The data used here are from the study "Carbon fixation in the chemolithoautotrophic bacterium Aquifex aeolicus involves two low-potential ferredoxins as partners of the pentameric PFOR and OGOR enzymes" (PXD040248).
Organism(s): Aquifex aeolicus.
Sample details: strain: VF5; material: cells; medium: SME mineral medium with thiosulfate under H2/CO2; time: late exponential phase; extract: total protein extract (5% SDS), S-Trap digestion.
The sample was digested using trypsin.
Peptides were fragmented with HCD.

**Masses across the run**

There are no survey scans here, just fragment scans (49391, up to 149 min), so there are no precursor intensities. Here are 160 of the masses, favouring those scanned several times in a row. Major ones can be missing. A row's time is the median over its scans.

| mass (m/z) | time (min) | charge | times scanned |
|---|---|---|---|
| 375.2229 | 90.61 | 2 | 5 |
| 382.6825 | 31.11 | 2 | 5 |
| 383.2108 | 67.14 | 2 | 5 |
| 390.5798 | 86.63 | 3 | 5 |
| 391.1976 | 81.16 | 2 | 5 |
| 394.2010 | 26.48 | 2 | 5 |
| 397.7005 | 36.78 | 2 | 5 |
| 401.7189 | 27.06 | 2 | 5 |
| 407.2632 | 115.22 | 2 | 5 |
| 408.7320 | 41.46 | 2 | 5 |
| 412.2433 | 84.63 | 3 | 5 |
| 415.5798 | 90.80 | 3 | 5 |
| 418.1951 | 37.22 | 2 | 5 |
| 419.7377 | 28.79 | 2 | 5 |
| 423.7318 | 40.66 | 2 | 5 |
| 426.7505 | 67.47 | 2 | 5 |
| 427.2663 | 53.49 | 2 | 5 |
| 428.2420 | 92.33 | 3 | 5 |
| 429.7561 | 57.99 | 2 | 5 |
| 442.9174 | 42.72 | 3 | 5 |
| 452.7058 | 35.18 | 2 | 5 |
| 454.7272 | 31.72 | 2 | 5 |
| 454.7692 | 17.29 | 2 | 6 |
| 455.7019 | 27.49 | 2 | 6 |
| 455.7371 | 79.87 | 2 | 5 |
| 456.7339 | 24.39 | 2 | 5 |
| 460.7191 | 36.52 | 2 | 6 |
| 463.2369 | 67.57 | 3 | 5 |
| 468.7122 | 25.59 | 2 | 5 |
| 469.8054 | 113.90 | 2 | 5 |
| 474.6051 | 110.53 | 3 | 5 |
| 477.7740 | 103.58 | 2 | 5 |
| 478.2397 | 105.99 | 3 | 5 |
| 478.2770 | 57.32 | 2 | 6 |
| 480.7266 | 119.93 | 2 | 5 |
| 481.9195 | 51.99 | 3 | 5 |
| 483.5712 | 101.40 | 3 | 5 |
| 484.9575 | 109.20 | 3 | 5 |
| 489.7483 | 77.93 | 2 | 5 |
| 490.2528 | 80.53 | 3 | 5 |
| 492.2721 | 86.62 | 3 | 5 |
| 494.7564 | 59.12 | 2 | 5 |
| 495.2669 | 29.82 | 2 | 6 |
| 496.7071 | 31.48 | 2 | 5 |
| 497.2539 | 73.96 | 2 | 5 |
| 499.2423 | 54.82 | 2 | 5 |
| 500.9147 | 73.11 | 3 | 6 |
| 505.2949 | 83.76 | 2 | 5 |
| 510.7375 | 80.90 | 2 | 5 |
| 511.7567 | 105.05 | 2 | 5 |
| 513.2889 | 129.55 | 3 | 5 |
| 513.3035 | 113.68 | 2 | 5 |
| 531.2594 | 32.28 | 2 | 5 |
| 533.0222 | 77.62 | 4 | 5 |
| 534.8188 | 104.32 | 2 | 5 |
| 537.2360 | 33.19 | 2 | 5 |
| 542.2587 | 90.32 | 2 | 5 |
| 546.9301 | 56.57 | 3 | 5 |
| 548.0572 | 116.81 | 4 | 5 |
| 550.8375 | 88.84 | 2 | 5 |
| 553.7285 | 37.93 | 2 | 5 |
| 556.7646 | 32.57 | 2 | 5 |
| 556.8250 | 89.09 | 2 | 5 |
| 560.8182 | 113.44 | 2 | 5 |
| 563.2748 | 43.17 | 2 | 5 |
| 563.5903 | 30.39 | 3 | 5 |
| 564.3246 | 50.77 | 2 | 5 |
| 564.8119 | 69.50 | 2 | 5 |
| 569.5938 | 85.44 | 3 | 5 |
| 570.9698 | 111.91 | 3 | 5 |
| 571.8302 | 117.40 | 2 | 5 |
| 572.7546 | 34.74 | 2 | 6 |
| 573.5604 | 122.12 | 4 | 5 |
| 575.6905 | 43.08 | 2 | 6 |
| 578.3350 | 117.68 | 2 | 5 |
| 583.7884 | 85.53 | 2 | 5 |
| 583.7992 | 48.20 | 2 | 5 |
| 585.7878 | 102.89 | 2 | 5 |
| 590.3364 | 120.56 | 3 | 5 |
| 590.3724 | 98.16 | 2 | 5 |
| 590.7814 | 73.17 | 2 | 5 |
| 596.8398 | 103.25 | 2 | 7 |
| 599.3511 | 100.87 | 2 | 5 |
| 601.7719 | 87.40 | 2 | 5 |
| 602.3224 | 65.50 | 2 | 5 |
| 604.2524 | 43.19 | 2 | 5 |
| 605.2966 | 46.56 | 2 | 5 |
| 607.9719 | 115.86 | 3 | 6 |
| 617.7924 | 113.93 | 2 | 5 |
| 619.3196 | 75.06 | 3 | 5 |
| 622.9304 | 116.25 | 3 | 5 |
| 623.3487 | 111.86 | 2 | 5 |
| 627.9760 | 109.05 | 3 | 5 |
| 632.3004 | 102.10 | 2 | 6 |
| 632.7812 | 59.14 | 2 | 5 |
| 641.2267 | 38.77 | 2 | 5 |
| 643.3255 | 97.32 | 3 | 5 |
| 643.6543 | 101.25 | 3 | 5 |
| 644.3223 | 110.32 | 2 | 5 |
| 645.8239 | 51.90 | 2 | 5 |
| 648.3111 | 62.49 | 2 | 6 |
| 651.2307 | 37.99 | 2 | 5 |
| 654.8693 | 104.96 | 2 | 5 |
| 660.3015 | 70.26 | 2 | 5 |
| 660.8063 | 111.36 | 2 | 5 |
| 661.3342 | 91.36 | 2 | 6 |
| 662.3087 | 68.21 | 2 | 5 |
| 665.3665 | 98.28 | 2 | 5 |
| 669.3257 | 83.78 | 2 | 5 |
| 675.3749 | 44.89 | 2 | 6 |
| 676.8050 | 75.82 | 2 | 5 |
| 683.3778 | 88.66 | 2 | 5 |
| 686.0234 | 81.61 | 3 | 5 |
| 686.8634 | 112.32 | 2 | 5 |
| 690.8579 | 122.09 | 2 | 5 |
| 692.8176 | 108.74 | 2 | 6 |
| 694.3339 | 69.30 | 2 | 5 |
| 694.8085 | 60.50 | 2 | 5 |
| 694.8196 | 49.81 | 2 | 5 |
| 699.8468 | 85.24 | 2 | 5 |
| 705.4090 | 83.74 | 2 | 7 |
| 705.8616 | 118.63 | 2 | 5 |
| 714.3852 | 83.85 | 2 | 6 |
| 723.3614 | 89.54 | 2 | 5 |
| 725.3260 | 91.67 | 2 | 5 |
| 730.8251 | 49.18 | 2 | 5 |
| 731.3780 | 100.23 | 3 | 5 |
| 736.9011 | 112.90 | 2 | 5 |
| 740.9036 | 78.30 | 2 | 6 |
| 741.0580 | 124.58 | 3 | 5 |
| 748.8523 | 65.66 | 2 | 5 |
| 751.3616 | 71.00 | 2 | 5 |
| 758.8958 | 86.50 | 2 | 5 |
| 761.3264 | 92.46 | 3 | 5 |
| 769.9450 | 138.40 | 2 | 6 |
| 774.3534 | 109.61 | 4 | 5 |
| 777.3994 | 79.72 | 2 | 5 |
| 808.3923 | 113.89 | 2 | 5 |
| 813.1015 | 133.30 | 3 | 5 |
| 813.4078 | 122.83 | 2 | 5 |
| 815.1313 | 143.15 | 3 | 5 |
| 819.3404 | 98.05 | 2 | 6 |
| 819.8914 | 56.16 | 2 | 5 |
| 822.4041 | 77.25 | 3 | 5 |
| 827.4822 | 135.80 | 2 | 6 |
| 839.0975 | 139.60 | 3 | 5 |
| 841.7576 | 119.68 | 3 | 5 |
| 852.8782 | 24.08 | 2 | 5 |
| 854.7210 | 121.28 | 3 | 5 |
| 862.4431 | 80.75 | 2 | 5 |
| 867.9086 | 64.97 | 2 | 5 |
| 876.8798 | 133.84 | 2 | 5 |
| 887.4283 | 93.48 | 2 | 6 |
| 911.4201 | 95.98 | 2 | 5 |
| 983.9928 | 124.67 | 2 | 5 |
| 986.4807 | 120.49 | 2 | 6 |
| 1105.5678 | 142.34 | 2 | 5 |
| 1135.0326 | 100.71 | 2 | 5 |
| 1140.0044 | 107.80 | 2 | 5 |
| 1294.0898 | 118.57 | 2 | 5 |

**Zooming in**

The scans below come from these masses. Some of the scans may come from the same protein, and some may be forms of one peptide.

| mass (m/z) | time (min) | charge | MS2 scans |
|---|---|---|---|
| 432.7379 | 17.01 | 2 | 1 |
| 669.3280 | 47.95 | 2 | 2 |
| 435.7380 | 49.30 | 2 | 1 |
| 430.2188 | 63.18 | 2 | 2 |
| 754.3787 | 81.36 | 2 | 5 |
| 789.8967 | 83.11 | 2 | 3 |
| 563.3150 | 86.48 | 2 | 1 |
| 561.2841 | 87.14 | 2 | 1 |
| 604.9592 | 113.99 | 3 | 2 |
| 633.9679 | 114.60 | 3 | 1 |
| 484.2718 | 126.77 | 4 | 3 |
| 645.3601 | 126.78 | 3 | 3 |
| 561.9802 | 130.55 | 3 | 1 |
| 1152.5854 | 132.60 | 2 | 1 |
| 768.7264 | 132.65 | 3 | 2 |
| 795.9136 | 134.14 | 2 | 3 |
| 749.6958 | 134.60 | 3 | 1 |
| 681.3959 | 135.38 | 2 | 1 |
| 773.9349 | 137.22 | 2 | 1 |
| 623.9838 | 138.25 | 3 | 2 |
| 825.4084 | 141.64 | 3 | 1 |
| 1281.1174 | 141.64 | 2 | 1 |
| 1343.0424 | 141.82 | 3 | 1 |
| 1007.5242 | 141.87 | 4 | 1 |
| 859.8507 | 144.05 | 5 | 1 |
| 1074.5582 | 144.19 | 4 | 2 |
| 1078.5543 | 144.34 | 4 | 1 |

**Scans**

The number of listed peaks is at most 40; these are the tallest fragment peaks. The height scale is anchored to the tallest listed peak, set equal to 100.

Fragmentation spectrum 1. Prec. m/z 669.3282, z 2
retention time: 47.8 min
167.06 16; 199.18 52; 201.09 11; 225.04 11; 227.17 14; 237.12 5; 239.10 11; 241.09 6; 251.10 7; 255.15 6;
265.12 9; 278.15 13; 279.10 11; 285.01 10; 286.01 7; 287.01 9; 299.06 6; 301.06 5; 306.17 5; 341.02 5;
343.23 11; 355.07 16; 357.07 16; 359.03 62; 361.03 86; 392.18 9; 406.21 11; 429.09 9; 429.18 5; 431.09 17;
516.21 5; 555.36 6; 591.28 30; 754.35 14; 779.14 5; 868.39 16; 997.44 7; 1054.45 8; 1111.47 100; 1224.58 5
Marked peaks: a2 199.18 | b2 227.17 | y4 406.21 | y6 591.28 | y7 754.35 | y8 868.39 | y9 997.44 | y10 1054.45 | y11 1111.47 | y12 1224.58
Putative peptide: IIGGENYGQGSSR (prob. 99%)

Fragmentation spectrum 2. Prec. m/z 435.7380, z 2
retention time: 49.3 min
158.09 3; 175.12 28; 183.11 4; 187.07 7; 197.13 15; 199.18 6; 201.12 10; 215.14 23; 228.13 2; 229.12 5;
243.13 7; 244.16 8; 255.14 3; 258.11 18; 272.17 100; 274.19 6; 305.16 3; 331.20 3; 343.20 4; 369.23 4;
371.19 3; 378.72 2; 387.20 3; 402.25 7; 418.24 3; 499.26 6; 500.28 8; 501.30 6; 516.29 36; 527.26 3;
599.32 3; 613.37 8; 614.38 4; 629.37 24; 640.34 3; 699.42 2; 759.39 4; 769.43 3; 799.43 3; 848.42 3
Marked peaks: y1-NH3 158.09 | y1 175.12 | int GE 187.07 | int ID-CO 201.12 | int EI-CO 215.14 | int ID 229.12 | int EI 243.13 | y2-NH3 255.14 | b3 258.11 | y2 272.17 | a4 343.20 | b4 371.19 | y3 387.20 | y4 500.28 | y5 613.37 | y7 799.43
Putative peptide: AGEIIDPR (prob. 99%)

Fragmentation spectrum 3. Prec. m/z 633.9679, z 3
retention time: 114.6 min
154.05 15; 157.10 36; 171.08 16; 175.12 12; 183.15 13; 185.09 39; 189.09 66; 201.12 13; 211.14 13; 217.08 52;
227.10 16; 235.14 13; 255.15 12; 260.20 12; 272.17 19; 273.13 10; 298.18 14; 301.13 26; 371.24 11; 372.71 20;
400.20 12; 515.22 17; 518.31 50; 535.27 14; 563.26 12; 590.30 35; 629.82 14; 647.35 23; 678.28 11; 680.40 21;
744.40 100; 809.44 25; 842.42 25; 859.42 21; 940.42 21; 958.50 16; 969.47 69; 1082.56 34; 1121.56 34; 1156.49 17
Marked peaks: y1 175.12 | a2 189.09 | b2 217.08 | int PE 227.10 | y2-NH3 255.15 | y2 272.17 | int YH-CO 273.13 | int YH 301.13 | y3 371.24 | y6^2 372.71 | int VYH 400.20 | int HYVD 515.22 | y4 518.31 | int YVYH 563.26 | y10^2 629.82 | y5 647.35 | y6 744.40 | y13^2 842.42 | y7 859.42 | y8 958.50 | y9 1121.56 | b9 1156.49
Putative peptide: SEYVYHYVDPEFVPR (prob. 99%)

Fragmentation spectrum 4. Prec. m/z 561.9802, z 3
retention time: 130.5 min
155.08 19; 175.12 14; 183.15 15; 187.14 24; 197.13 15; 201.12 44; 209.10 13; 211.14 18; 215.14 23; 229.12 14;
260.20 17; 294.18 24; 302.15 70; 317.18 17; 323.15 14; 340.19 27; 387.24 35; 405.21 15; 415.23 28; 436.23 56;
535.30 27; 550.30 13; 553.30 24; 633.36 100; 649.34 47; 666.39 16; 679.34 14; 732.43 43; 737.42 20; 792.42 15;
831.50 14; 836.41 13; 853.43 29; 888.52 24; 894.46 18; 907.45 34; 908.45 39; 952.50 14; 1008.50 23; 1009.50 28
Marked peaks: int PL-CO 183.15 | int VP 197.13 | b2 209.10 | int PL 211.14 | y2 294.18 | y5^2 317.18 | b3 323.15 | int PLE 340.19 | y3-H2O 405.21 | b4 436.23 | b5 535.30 | y5 633.36 | b6 649.34 | y6 732.43 | y7 831.50 | b8-NH3 836.41 | b8 853.43 | y8 888.52 | b9 952.50
Putative peptide: HANLVNFGVVPLEFK (prob. 99%)

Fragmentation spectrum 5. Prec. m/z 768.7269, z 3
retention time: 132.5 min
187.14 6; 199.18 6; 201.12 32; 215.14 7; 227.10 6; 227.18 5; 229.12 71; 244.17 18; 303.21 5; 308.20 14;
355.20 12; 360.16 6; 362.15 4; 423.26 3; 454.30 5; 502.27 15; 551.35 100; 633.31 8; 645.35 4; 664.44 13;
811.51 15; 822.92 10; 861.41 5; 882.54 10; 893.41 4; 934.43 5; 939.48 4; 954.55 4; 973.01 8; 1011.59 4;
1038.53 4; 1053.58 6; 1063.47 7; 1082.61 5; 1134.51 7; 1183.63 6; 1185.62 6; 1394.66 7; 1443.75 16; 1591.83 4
Marked peaks: a2 201.12 | int PE 227.10 | b2 229.12 | y2 244.17 | int IPP 308.20 | int PEK 355.20 | b3 360.16 | y4 454.30 | int PEKF 502.27 | y5 551.35 | y6 664.44 | y7 811.51 | b7 861.41 | y8 882.54 | y17^2 973.01 | y9 1011.59 | y18^2 1038.53 | y11 1183.63 | y13 1443.75
Putative peptide: VEMPEKFPYGDEAFIPPLPK (prob. 99%)

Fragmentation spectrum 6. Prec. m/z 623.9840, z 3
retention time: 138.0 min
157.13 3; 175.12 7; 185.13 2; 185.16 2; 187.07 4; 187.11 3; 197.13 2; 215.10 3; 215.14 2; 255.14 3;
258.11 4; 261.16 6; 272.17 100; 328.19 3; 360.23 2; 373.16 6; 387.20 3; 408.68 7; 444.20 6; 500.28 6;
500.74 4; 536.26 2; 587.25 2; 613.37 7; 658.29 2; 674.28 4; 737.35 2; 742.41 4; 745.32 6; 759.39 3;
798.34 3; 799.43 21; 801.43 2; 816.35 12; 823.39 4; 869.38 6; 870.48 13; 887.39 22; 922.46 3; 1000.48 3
Relative to scan 2, this peptide measures about 999.47 Da heavier. Recurring here: that scan's y1, y2, y3, y4, y5 and y7.
Marked peaks: int AI-CO 157.13 | y1 175.12 | int AI 185.13 | int GE 187.07 | y2-NH3 255.14 | int AGE 258.11 | y2 272.17 | y3 387.20 | y4 500.28 | int PETC(+57.02)V 587.25 | y5 613.37 | int PETC(+57.02)VA 658.29 | b6 674.28 | y6 742.41 | b7 745.32 | b8-H2O 798.34 | y7 799.43 | b8 816.35 | b9-H2O 869.38 | y8 870.48 | b9 887.39 | b10 1000.48
Putative peptide: SPETC(+57.02)VAAAIAGEIIDPR (prob. 98%)

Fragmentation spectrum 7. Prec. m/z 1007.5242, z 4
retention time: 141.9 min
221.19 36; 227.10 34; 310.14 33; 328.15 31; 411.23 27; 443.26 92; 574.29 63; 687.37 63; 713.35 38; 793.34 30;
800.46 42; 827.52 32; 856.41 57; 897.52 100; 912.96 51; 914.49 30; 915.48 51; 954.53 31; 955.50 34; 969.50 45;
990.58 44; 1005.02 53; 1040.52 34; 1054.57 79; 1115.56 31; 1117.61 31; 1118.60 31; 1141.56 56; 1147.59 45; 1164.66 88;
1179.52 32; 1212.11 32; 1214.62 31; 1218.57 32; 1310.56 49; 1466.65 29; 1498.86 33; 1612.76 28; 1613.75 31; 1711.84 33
Marked peaks: int PE 227.10 | int PET-H2O 310.14 | int PET 328.15 | y5 443.26 | y6 574.29 | b12-NH3^2 687.37 | int PLPEFE 713.35 | y16^2 856.41 | y17^2 912.96 | b8 954.53 | y18^2 969.50 | y19^2 1005.02 | y10 1040.52 | y20^2 1054.57 | y11 1141.56 | y22^2 1147.59 | b10 1164.66 | y23^2 1212.11 | y15 1612.76 | y16 1711.84
Putative peptide: IKPLPEFEPLPETIEGEVALIVEDNITTDHIMPAGAK (prob. 90%)

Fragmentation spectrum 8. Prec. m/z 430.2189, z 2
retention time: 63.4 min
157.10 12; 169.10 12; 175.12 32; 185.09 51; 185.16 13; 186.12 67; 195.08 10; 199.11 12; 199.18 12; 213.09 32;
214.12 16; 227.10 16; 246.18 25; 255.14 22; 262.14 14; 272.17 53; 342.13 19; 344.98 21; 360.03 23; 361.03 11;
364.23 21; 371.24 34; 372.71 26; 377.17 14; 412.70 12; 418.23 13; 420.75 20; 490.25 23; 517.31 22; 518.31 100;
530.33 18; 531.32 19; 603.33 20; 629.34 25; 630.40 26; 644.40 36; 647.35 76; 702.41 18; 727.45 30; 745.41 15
Relative to scan 3, this peptide measures about 1040.46 Da lighter. Shared peaks include that scan's y1, y2, y3, y4, y5 and y6^2.
Marked peaks: y1 175.12 | a2 185.09 | b2-H2O 195.08 | int PE-CO 199.11 | b2 213.09 | int PE 227.10 | y2-NH3 255.14 | y2 272.17 | b3 342.13 | y3 371.24 | y6^2 372.71 | y4 518.31 | y5-H2O 629.34 | y5 647.35
Putative peptide: DPEFVPR (prob. 99%)

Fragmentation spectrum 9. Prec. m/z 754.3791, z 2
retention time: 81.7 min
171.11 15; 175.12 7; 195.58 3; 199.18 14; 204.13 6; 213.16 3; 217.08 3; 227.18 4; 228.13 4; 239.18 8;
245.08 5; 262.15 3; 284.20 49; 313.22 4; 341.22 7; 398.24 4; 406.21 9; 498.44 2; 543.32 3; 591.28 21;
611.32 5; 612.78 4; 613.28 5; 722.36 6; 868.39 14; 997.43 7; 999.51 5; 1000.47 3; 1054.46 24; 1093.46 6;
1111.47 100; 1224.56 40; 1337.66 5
Against scan 1, the neutral mass is about 170.10 Da heavier. Recurring here: that scan's y4, y6, y8, y9, y10, y11 and y12.
Marked peaks: b2 171.11 | y1 175.12 | int II-CO 199.18 | int II 227.18 | int IGG 228.13 | y2 262.15 | b3 284.20 | int IIGG 341.22 | y4 406.21 | y6 591.28 | y12^2 612.78 | y12^2 iso1 613.28 | y8 868.39 | y9 997.43 | y10 1054.46 | y11-H2O 1093.46 | y11 1111.47 | y12 1224.56
Putative peptide: GIIIGGENYGQGSSR (prob. 99%)

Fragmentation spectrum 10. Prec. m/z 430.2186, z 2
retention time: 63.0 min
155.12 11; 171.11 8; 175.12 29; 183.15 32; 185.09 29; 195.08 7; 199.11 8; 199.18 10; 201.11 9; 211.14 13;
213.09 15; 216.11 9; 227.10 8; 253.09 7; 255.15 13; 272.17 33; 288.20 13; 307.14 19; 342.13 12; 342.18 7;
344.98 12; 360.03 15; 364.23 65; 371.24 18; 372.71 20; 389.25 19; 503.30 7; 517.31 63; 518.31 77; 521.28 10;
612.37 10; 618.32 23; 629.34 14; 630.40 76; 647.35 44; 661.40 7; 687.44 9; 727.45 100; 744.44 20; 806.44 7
The same precursor as scan 8 and at about the same time. Shared peaks include that scan's b2, b3, y1, y2, y3, y4, y5 and y6^2.
Marked peaks: y1 175.12 | a2 185.09 | b2-H2O 195.08 | b2 213.09 | y2-NH3 255.15 | y2 272.17 | b3 342.13 | y3 371.24 | y6^2 372.71 | y4 518.31 | y5-H2O 629.34 | y5 647.35
Putative peptide: DPEFVPR (prob. 99%)

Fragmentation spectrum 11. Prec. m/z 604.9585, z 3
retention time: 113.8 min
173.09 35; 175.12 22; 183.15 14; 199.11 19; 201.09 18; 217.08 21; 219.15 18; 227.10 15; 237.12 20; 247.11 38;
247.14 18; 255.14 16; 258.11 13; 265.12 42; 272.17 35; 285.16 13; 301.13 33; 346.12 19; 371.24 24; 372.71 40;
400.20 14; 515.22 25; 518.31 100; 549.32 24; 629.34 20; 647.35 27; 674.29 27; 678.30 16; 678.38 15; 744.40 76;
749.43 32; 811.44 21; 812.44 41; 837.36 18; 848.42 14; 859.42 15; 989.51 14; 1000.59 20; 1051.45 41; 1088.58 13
Against scan 3, the neutral mass is about 87.03 Da lighter. The peaks in common include scan 3's y1, y2, y3, y4, y5, y6, y6^2 and y7.
Marked peaks: y1 175.12 | int PE-CO 199.11 | int FV-CO 219.15 | int PE 227.10 | int FV 247.14 | y2-NH3 255.14 | a2 265.12 | y2 272.17 | int YH 301.13 | y3 371.24 | y6^2 372.71 | int VYH 400.20 | int HYVD 515.22 | y4 518.31 | y5-H2O 629.34 | y5 647.35 | b5-H2O 674.29 | y6 744.40 | b6-H2O 837.36 | y7 859.42 | b8-H2O 1051.45
Putative peptide: EYVYHYVDPEFVPR (prob. 99%)

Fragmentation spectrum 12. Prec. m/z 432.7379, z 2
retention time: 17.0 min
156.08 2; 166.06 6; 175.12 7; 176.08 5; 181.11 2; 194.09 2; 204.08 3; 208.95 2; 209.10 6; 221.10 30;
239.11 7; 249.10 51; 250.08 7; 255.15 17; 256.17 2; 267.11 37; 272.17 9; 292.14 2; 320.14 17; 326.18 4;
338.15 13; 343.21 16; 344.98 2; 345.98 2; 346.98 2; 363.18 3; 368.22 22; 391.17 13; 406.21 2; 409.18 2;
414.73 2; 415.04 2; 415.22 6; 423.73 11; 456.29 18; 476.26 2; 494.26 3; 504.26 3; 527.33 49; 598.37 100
Marked peaks: y1 175.12 | int HA-CO 181.11 | int HA 209.10 | a2 239.11 | b2-H2O 249.10 | y2-NH3 255.15 | b2 267.11 | y2 272.17 | b3-H2O 320.14 | y3-NH3 326.18 | b3 338.15 | y3 343.21 | y7^2 368.22 | b4-H2O 391.17 | b4 409.18 | p-H2O^2 423.73 | y4 456.29 | b5-H2O 504.26 | y5 527.33 | y6 598.37
Putative peptide: EHAALAPR (prob. 99%)

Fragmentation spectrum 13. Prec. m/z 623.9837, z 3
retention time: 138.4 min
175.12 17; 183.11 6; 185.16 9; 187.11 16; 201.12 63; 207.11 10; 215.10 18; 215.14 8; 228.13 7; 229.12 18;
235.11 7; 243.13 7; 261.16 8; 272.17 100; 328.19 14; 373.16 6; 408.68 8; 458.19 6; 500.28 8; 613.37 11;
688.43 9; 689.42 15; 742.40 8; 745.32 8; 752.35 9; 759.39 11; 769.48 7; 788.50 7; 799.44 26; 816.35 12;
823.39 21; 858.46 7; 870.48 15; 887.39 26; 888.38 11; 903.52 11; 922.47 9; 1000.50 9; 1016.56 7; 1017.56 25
The same precursor as scan 6 and at about the same time. Shared peaks include scan 6's b9, y1, y2, y4, y5, y6, y7 and y8.
Marked peaks: y1 175.12 | int ID-CO 201.12 | int EI-CO 215.14 | int ID 229.12 | int EI 243.13 | y2 272.17 | y4 500.28 | y5 613.37 | y6 742.40 | b7 745.32 | y7 799.44 | b8 816.35 | y8 870.48 | b9 887.39
Putative peptide: SPETC(+57.02)VAAAIAGEIIDPR (prob. 99%)

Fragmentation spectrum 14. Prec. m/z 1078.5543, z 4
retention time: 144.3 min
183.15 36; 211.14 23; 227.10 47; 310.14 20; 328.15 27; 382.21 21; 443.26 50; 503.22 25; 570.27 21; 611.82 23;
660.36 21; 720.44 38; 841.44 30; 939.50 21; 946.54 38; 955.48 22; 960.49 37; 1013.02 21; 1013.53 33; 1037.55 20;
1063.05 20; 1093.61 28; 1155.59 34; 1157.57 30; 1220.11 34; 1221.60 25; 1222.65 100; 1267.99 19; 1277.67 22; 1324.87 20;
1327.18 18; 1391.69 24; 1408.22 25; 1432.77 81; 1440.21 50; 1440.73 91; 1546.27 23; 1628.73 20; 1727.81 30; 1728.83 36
Marked peaks: int PL-CO 183.15 | int PL 211.14 | int PE 227.10 | int PET-H2O 310.14 | int PET 328.15 | b4 382.21 | y5 443.26 | int PEFE 503.22 | y11-H2O^2 570.27 | b11^2 611.82 | b12^2 660.36 | b7 720.44 | b9 946.54 | y9 955.48 | y27^3 960.49 | y19^2 1013.02 | y19^2 iso1 1013.53 | b10 1093.61 | y22^2 1155.59 | y11 1157.57 | y23^2 1220.11 | b11 1222.65 | y35^3 1267.99 | y25^2 1327.18 | y26^2 1391.69 | b13 1432.77 | y27^2 1440.21 | y15 1628.73 | y16 1727.81
Putative peptide: GPNIKPLPEFEPLPETIEGEVALIVEDNITTDHIM(+15.99)PAGAK (prob. 90%)

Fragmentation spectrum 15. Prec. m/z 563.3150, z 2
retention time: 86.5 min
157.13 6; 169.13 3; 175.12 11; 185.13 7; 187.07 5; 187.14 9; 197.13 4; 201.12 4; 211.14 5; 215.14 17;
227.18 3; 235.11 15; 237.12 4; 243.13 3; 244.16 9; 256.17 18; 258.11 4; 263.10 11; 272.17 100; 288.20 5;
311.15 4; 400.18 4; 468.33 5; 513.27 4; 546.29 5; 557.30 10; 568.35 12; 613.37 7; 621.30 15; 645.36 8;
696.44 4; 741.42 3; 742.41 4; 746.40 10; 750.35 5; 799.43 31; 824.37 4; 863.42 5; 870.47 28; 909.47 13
Against scan 2, the neutral mass is about 255.15 Da heavier. The peaks in common include scan 2's y1, y2, y5 and y7. Moved by the same mass: that scan's b3 to 513.27 (b6 here).
Marked peaks: int AI-CO 157.13 | y1 175.12 | int AI 185.13 | int GE 187.07 | int EI-CO 215.14 | int II 227.18 | int EI 243.13 | b3 256.17 | int AGE 258.11 | y2 272.17 | b6 513.27 | y5 613.37 | y6 742.41 | y7 799.43 | y8 870.47
Putative peptide: AAIAGEIIDPR (prob. 99%)

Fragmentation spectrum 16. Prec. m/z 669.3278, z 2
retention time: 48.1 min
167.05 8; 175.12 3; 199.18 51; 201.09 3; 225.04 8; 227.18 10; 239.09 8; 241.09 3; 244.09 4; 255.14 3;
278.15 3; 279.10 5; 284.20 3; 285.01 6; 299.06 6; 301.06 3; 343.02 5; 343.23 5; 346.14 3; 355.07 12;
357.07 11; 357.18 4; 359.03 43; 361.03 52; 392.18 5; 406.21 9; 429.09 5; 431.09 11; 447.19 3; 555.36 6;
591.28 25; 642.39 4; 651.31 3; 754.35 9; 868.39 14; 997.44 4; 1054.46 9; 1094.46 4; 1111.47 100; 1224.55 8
Same precursor as scan 1 and at about the same time. The peaks in common include scan 1's y4, y6, y7, y8, y9, y10, y11 and y12.
Marked peaks: y1 175.12 | a2 199.18 | b2 227.18 | int EN 244.09 | b3 284.20 | int IGGE 357.18 | y4 406.21 | y6 591.28 | y7 754.35 | y8 868.39 | y9 997.44 | y10 1054.46 | y11-NH3 1094.46 | y11 1111.47 | y12 1224.55
Putative peptide: IIGGENYGQGSSR (prob. 99%)

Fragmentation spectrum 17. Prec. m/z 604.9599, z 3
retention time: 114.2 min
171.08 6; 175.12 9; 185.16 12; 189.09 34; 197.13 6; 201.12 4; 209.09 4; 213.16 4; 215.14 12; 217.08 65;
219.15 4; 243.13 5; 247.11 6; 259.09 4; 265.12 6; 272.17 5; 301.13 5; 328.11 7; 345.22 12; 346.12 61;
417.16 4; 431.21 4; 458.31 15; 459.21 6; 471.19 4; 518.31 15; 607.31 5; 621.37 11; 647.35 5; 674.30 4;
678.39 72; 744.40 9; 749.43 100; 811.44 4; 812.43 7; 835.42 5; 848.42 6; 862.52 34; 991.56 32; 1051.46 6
The same precursor as scan 11 and at about the same time. The peaks in common include that scan's y1, y2, y4, y5 and y6.
Marked peaks: y1 175.12 | a2 265.12 | y2 272.17 | y4 518.31 | y5 647.35 | b5-H2O 674.30 | y6 744.40 | b8-H2O 1051.46
Putative peptide: EYVYHYVDPEFVPR (prob. 70%)

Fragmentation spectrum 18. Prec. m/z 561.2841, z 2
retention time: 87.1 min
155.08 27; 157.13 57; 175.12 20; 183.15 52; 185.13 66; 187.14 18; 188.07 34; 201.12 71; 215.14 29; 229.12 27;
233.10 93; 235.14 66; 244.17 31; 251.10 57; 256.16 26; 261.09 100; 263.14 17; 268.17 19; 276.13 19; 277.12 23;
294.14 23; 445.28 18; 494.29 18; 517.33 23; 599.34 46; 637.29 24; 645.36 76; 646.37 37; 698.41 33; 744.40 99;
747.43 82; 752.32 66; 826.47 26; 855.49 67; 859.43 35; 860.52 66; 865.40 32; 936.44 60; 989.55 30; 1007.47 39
Relative to scan 11, this peptide measures about 691.30 Da lighter. The peaks in common include that scan's y1, y6 and y7.
Marked peaks: y1 175.12 | a2 235.14 | b2 263.14 | y6 744.40 | y7 859.43
Putative peptide: YVDPEFVPR (prob. 55%)

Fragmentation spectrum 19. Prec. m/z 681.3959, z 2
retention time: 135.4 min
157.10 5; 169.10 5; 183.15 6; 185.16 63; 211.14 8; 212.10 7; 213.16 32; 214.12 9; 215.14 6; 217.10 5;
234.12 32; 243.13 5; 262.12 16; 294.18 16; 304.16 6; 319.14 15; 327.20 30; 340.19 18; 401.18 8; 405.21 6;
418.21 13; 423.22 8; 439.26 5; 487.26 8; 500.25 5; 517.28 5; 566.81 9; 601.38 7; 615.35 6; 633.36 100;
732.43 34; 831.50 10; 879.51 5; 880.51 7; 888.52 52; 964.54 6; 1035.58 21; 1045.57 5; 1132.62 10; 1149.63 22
Compared with scan 4, this peptide measures about 322.14 Da lighter. Recurring here: scan 4's y2, y5, y6, y7 and y8. Moved by the same mass: scan 4's b5 to 213.16 (b2 here), b6 to 327.20 (b3 here).
Marked peaks: int GV 157.10 | int PL-CO 183.15 | a2 185.16 | int PL 211.14 | b2 213.16 | int VN 214.12 | int LE-CO 215.14 | int NF-CO 234.12 | int LE 243.13 | int NF 262.12 | y2 294.18 | int FGV 304.16 | int NFG 319.14 | b3 327.20 | int PLE 340.19 | y3-H2O 405.21 | int VNFG 418.21 | y3 423.22 | int VPLE 439.26 | int PLEF 487.26 | y5-H2O 615.35 | y5 633.36 | y6 732.43 | y7 831.50 | y8 888.52 | y9 1035.58 | y10 1149.63
Putative peptide: LVNFGVVPLEFK (prob. 99%)

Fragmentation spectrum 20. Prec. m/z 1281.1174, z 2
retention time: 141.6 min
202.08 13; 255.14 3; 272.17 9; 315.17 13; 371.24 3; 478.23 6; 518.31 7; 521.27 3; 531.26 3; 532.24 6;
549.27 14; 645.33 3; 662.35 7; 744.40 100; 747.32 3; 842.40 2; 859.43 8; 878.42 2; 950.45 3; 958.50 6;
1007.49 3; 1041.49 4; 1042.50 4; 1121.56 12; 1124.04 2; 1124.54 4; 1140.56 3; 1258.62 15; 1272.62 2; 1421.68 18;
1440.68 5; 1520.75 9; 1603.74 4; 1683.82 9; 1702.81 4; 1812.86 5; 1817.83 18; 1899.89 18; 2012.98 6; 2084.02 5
Against scan 3, this peptide measures about 661.34 Da heavier. The peaks in common include scan 3's y2, y3, y4, y6, y7, y8, y9 and y13^2. Shifted by that mass: scan 3's b2 to 878.42 (b8 here), b9 to 1817.83 (b15 here).
Marked peaks: b2 202.08 | y2-NH3 255.14 | y2 272.17 | b3 315.17 | y3 371.24 | b4 478.23 | y4 518.31 | a5 521.27 | b5-H2O 531.26 | b5-NH3 532.24 | b5 549.27 | b6-NH3 645.33 | b6 662.35 | y6 744.40 | y13^2 842.40 | y7 859.43 | b8 878.42 | y15^2 950.45 | y8 958.50 | b9 1041.49 | y17^2 1042.50 | y9 1121.56 | y18^2 1124.04 | y18^2 iso1 1124.54 | b10 1140.56 | y10 1258.62 | y11 1421.68 | b12 1440.68 | y12 1520.75 | b13 1603.74 | y13 1683.82 | b14 1702.81 | y14 1812.86 | b15 1817.83 | y15 1899.89 | y16 2012.98 | y17 2084.02
Putative peptide: SNIYAISEYVYHYVDPEFVPR (prob. 99%)

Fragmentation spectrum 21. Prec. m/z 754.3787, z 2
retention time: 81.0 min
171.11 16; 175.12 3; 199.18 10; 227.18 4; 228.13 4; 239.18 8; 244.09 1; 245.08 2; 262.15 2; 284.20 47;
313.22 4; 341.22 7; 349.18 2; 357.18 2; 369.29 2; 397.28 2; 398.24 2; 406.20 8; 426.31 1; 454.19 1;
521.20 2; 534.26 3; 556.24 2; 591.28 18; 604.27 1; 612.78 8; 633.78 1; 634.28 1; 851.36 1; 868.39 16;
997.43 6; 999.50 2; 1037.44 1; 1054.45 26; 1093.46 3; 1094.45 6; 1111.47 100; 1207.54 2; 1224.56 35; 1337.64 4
Same precursor as scan 9. Shared peaks include scan 9's y4, y6, y8, y9, y10, y11, y12 and y12^2.
Marked peaks: b2 171.11 | y1 175.12 | int II-CO 199.18 | int II 227.18 | int IGG 228.13 | int EN 244.09 | y2 262.15 | b3 284.20 | int IIGG 341.22 | y3 349.18 | int IGGE 357.18 | a4 369.29 | b4 397.28 | y4 406.20 | y5 534.26 | y11^2 556.24 | y6 591.28 | y12-NH3^2 604.27 | y12^2 612.78 | y8-NH3 851.36 | y8 868.39 | y9 997.43 | y10 1054.45 | y11-H2O 1093.46 | y11-NH3 1094.45 | y11 1111.47 | y12-NH3 1207.54 | y12 1224.56 | y13 1337.64
Putative peptide: GIIIGGENYGQGSSR (prob. 99%)

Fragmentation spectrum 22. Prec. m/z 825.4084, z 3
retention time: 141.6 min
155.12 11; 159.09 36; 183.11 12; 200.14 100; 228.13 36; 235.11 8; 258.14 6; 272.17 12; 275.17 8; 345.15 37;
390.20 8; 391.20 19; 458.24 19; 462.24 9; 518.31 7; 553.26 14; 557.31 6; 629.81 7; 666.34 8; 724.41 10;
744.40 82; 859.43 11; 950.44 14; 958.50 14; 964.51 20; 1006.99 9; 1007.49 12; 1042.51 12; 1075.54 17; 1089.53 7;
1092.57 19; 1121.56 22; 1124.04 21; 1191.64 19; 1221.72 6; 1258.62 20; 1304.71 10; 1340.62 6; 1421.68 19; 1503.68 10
Against scan 20, this peptide measures about 87.02 Da lighter. The peaks in common include that scan's y7, y8, y9, y10, y11, y15^2, y17^2 and y18^2.
Marked peaks: a2 200.14 | b2 228.13 | int YA 235.11 | y2 272.17 | b3 391.20 | b4 462.24 | y4 518.31 | b5-H2O 557.31 | y10^2 629.81 | y6 744.40 | y7 859.43 | y15^2 950.44 | y8 958.50 | y16^2 1006.99 | y16^2 iso1 1007.49 | y17^2 1042.51 | y9 1121.56 | y18^2 1124.04 | y10 1258.62 | y11 1421.68
Putative peptide: NIYAISEYVYHYVDPEFVPR (prob. 99%)

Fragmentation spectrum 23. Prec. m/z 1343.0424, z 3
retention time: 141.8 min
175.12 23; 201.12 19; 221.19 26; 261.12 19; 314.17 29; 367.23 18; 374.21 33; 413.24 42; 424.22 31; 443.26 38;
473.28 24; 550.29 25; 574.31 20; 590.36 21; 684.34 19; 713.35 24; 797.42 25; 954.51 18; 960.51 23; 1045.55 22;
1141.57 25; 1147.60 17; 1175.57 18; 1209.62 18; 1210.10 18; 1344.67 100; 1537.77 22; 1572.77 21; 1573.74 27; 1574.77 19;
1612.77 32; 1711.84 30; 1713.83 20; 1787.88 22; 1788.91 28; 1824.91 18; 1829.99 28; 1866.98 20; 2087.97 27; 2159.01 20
Same neutral mass as scan 7, at another charge and at about the same time. The peaks in common include scan 7's b8, y5, y6, y11, y15, y16 and y22^2.
Marked peaks: y2-NH3 201.12 | b7^2 413.24 | y5 443.26 | y6 574.31 | int PLPEFE 713.35 | b8 954.51 | b17^2 960.51 | b19^2 1045.55 | y11 1141.57 | y22^2 1147.60 | y15 1612.77 | y16 1711.84 | y17 1824.91
Putative peptide: IKPLPEFEPLPETIEGEVALIVEDNITTDHIMPAGAK (prob. 90%)

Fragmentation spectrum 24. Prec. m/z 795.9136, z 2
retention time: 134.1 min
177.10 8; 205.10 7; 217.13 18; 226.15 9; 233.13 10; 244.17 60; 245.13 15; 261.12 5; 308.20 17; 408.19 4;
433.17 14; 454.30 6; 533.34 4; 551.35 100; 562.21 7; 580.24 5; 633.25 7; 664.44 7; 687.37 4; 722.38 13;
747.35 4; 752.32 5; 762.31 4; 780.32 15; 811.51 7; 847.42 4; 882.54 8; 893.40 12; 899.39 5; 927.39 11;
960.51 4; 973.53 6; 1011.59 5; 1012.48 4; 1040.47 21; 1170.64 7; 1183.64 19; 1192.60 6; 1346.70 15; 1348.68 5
Against scan 5, this peptide measures about 713.35 Da lighter. Shared peaks include scan 5's y2, y4, y5, y6, y7, y8, y9 and y11.
Marked peaks: a2 217.13 | y2-H2O 226.15 | int PY-CO 233.13 | y2 244.17 | b2 245.13 | int PY 261.12 | int IPP 308.20 | b3 408.19 | int PYGD 433.17 | y4 454.30 | y5 551.35 | int PYGDE 562.21 | b5 580.24 | int PYGDEA 633.25 | y6 664.44 | y13^2 722.38 | a7 752.32 | b7-H2O 762.31 | b7 780.32 | y7 811.51 | y8 882.54 | a8 899.39 | b8 927.39 | y9 1011.59 | a9 1012.48 | b9 1040.47 | y11 1183.64 | y12 1346.70
Putative peptide: FPYGDEAFIPPLPK (prob. 99%)

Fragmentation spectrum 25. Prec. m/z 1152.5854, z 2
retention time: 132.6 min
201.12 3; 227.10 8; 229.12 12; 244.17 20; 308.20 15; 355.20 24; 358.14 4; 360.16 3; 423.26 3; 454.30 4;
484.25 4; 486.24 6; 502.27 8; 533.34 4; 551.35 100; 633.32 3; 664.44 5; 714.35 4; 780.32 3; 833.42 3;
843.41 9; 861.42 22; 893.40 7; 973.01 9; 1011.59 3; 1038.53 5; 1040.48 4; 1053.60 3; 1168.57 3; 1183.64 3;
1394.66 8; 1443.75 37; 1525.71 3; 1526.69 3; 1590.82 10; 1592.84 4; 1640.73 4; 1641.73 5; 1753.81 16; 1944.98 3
Same neutral mass as scan 5, at another charge and at about the same time. Recurring here: scan 5's y4, y5, y6, y9, y11, y13, y17^2 and y18^2.
Marked peaks: a2 201.12 | int PE 227.10 | b2 229.12 | y2 244.17 | int IPP 308.20 | int PEK 355.20 | int EMP 358.14 | b3 360.16 | y4 454.30 | int MPEK 486.24 | int PEKF 502.27 | y5 551.35 | y6 664.44 | b6 714.35 | a7 833.42 | b7-H2O 843.41 | b7 861.42 | y17^2 973.01 | y9 1011.59 | y18^2 1038.53 | y11 1183.64 | y13 1443.75 | y14 1590.82 | b14 1640.73 | b14 iso1 1641.73 | b15 1753.81
Putative peptide: VEMPEKFPYGDEAFIPPLPK (prob. 99%)

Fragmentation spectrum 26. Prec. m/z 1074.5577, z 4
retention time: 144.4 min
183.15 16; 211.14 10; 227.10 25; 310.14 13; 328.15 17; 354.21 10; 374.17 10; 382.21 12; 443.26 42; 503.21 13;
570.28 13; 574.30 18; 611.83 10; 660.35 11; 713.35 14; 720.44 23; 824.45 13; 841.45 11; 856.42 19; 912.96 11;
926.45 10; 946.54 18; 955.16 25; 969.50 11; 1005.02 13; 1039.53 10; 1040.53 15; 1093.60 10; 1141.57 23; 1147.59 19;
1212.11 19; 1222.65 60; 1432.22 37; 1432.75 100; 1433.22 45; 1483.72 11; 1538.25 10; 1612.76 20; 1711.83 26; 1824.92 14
Compared with scan 14, this peptide measures about 15.99 Da lighter. Shared peaks include that scan's b4, b7, b9, b10, b11, b11^2, b12^2 and y5. Shifted by that mass, divided by the ion's charge: scan 14's y11 to 1141.57, y15 to 1612.76, y16 to 1711.83, y19^2 to 1005.02, y22^2 to 1147.59.
Marked peaks: int PL-CO 183.15 | int PL 211.14 | int PE 227.10 | int PET-H2O 310.14 | int PET 328.15 | a4 354.21 | int PEF 374.17 | b4 382.21 | y5 443.26 | int PEFE 503.21 | int PETIE 570.28 | y6 574.30 | b11^2 611.83 | b12^2 660.35 | int PLPEFE 713.35 | b7 720.44 | y8 824.45 | y16^2 856.42 | y17^2 912.96 | b9 946.54 | y27^3 955.16 | y18^2 969.50 | y19^2 1005.02 | y10 1040.53 | b10 1093.60 | y11 1141.57 | y22^2 1147.59 | y23^2 1212.11 | b11 1222.65 | y27^2 1432.22 | y14 1483.72 | y15 1612.76 | y16 1711.83 | y17 1824.92
Putative peptide: GPNIKPLPEFEPLPETIEGEVALIVEDNITTDHIMPAGAK (prob. 99%)

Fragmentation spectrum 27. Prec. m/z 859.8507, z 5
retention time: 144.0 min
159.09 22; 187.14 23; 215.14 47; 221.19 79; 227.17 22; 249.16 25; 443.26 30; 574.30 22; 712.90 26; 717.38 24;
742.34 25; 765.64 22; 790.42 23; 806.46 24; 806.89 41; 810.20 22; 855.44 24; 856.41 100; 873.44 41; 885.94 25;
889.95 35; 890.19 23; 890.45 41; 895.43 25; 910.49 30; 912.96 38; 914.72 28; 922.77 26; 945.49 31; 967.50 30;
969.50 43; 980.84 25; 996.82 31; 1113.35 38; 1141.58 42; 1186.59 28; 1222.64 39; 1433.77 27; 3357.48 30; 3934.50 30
Same neutral mass as scan 26, in a different charge state and at about the same time. Recurring here: that scan's b11, y5, y6, y11, y16^2, y17^2 and y18^2.
Marked peaks: y5 443.26 | y6 574.30 | y15^2 806.89 | y16^2 856.41 | y17^2 912.96 | y18^2 969.50 | y11 1141.58 | b11 1222.64
Putative peptide: GPNIKPLPEFEPLPETIEGEVALIVEDNITTDHIMPAGAK (prob. 60%)

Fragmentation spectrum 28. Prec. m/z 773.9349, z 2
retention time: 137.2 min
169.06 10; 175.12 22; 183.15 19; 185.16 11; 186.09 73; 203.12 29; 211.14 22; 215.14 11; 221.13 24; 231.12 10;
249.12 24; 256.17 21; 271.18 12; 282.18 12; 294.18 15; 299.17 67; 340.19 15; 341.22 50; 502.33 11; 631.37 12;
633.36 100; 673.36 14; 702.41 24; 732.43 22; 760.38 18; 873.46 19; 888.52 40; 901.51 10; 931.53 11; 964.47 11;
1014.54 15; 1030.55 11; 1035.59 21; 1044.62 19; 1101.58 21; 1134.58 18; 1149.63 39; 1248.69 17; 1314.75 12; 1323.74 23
Compared with scan 4, the neutral mass is about 137.06 Da lighter. Shared peaks include scan 4's y2, y5, y6 and y8. Moved by the same mass: scan 4's b3 to 186.09 (b2 here), b4 to 299.17 (b3 here).
Marked peaks: b2-NH3 169.06 | int PL-CO 183.15 | b2 186.09 | int PL 211.14 | int GVV 256.17 | a3 271.18 | y2 294.18 | b3 299.17 | int PLE 340.19 | y5 633.36 | y6 732.43 | y8 888.52 | y9 1035.59 | y10 1149.63 | y11 1248.69
Putative peptide: ANLVNFGVVPLEFK (prob. 99%)

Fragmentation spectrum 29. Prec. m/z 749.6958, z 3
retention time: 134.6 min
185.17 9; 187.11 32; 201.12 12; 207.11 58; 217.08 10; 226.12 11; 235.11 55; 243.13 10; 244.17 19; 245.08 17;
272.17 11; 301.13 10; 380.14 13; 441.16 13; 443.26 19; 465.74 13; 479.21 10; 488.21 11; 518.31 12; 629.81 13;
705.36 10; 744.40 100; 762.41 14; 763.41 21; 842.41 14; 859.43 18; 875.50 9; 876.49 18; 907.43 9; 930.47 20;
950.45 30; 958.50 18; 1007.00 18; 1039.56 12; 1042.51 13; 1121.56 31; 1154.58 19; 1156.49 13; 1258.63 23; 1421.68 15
Relative to scan 22, the neutral mass is about 227.14 Da lighter. Recurring here: scan 22's y8, y9, y10, y10^2, y11, y15^2, y16^2 and y17^2.
Marked peaks: int IS 201.12 | a2 207.11 | int SE 217.08 | b2 235.11 | y2 272.17 | int YH 301.13 | int SEY 380.14 | int SEYV 479.21 | y4 518.31 | y10^2 629.81 | y6 744.40 | y13^2 842.41 | y7 859.43 | y15^2 950.45 | y8 958.50 | y16^2 1007.00 | y17^2 1042.51 | y9 1121.56 | y10 1258.63 | y11 1421.68
Putative peptide: YAISEYVYHYVDPEFVPR (prob. 99%)

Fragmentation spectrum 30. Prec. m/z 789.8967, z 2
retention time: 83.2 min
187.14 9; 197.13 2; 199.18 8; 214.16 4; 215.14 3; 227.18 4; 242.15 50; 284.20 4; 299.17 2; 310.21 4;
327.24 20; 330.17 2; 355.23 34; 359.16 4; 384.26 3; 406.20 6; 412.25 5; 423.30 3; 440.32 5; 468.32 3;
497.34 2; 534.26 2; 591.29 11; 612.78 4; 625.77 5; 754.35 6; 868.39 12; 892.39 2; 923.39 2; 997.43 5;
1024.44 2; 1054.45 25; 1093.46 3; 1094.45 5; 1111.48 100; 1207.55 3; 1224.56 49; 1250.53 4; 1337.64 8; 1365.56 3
Relative to scan 9, this peptide measures about 71.04 Da heavier. The peaks in common include that scan's y4, y6, y8, y9, y10, y11, y12 and y12^2. Moved by the same mass: that scan's b2 to 242.15 (b3 here), b3 to 355.23 (b4 here).
Marked peaks: int II-CO 199.18 | a3 214.16 | int II 227.18 | b3 242.15 | int GII 284.20 | a4 327.24 | b4 355.23 | y4 406.20 | a5 440.32 | b5 468.32 | y5 534.26 | y6 591.29 | y12^2 612.78 | y7 754.35 | y8 868.39 | y9 997.43 | y10 1054.45 | y11-H2O 1093.46 | y11-NH3 1094.45 | y11 1111.48 | y12 1224.56 | y13 1337.64
Putative peptide: AGIIIGGENYGQGSSR (prob. 99%)
Probable second peptide in the scan: TIDPETC(+57.02)EFKPQD, 2+, precursor 790.35. Ions: b2 215.14 | b3 330.17 | y3 359.16 | y7 923.39 | y8 1024.44 | y10 1250.53 | y11 1365.56

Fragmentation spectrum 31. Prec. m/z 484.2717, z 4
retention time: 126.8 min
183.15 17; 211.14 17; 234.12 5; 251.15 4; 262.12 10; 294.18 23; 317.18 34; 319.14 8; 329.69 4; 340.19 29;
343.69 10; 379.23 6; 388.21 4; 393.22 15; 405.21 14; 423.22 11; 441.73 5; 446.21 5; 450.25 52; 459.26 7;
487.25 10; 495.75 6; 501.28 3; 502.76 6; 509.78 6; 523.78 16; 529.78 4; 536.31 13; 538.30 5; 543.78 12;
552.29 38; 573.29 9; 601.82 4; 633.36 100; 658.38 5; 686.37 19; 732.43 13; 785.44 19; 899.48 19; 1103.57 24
Against scan 4, this peptide measures about 250.14 Da heavier. Recurring here: scan 4's y2, y5, y5^2 and y6. Shifted by that mass: scan 4's b3 to 573.29 (b5 here), b4 to 686.37 (b6 here), b5 to 785.44 (b7 here), b6 to 899.48 (b8 here), b8 to 1103.57 (b10 here).
Marked peaks: int PL-CO 183.15 | int PL 211.14 | int NF-CO 234.12 | b2 251.15 | int NF 262.12 | y2 294.18 | y5^2 317.18 | int NFG 319.14 | int PLE 340.19 | b6^2 343.69 | b3 388.21 | b7^2 393.22 | y3-H2O 405.21 | y3 423.22 | b8-NH3^2 441.73 | b8^2 450.25 | int PLEF 487.25 | y9-NH3^2 509.78 | b9^2 523.78 | y4 536.31 | b10-NH3^2 543.78 | b10^2 552.29 | b5 573.29 | b11^2 601.82 | y5 633.36 | a6 658.38 | b6 686.37 | y6 732.43 | b7 785.44 | b8 899.48 | b10 1103.57
Putative peptide: IHHANLVNFGVVPLEFK (prob. 99%)

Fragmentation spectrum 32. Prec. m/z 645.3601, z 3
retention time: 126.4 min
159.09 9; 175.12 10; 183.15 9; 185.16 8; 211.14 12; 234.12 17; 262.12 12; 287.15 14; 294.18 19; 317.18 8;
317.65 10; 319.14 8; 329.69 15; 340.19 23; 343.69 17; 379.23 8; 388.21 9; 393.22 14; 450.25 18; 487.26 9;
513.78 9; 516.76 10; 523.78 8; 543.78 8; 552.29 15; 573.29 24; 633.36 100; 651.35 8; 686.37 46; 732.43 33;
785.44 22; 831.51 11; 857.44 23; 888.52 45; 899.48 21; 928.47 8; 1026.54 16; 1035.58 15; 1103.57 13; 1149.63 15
Same neutral mass as scan 31, in a different charge state and at about the same time. Recurring here: scan 31's b8^2, b9^2, b10, b10^2, y2, y5, y5^2 and y6.
Marked peaks: int PL-CO 183.15 | int PL 211.14 | int NF-CO 234.12 | int NF 262.12 | b5^2 287.15 | y2 294.18 | y5^2 317.18 | int NFG 319.14 | int PLE 340.19 | b6^2 343.69 | b3 388.21 | b7^2 393.22 | b8^2 450.25 | int PLEF 487.26 | b9^2 523.78 | b10-NH3^2 543.78 | b10^2 552.29 | b5 573.29 | y5 633.36 | b12^2 651.35 | b6 686.37 | y6 732.43 | b7 785.44 | y7 831.51 | y8 888.52 | b8 899.48 | y9 1035.58 | b10 1103.57 | y10 1149.63
Putative peptide: IHHANLVNFGVVPLEFK (prob. 99%)

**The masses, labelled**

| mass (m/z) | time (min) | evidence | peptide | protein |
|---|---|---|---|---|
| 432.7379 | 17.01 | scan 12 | EHAALAPR | aco |
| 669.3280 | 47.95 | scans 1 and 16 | IIGGENYGQGSSR | aco |
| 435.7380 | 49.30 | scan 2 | AGEIIDPR | aco |
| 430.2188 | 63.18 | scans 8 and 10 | DPEFVPR | aco |
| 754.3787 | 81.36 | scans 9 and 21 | GIIIGGENYGQGSSR | aco |
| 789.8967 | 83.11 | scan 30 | AGIIIGGENYGQGSSR | aco |
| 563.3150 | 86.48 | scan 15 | AAIAGEIIDPR | aco |
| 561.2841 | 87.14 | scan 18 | YVDPEFVPR (uncertain) | aco, if the peptide is right |
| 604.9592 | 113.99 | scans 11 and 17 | EYVYHYVDPEFVPR | aco |
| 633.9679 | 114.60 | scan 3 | SEYVYHYVDPEFVPR | aco |
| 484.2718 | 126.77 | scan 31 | IHHANLVNFGVVPLEFK | aco |
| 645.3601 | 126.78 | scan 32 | IHHANLVNFGVVPLEFK | aco |
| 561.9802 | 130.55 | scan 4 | HANLVNFGVVPLEFK | aco |
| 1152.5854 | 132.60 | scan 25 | VEMPEKFPYGDEAFIPPLPK | aco |
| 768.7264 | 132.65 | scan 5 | VEMPEKFPYGDEAFIPPLPK | aco |
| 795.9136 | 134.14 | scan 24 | FPYGDEAFIPPLPK | aco |
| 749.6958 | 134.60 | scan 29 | YAISEYVYHYVDPEFVPR | aco |
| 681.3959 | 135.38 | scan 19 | LVNFGVVPLEFK | aco |
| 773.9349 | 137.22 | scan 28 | ANLVNFGVVPLEFK | aco |
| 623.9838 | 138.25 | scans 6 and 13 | SPETC(+57.02)VAAAIAGEIIDPR | aco |
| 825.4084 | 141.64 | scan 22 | NIYAISEYVYHYVDPEFVPR | aco |
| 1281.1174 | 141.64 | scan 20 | SNIYAISEYVYHYVDPEFVPR | aco |
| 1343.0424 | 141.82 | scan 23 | IKPLPEFEPLPETIEGEVALIVEDNITTDHIMPAGAK | aco |
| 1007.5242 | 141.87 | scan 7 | IKPLPEFEPLPETIEGEVALIVEDNITTDHIMPAGAK | aco |
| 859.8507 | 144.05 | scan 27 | GPNIKPLPEFEPLPETIEGEVALIVEDNITTDHIMPAGAK (uncertain) | aco, if the peptide is right |
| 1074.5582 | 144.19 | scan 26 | GPNIKPLPEFEPLPETIEGEVALIVEDNITTDHIMPAGAK | aco |
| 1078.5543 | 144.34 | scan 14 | GPNIKPLPEFEPLPETIEGEVALIVEDNITTDHIM(+15.99)PAGAK | aco |

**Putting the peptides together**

- Scans 1, 2, 3, 4, 5, 6, 7, 8, 9, 10, 11, 12, 13, 14, 15, 16, 19, 20, 21, 22, 23, 24, 25, 26, 28, 29, 30, 31 and 32: 21 peptides of Aconitate hydratase A (aco, O67656). These scans cover residues 397-414, 427-446, 457-496, 502-522, 532-555 and 570-586 of its 659 residues. Scans 17, 18 and 27 may belong here too.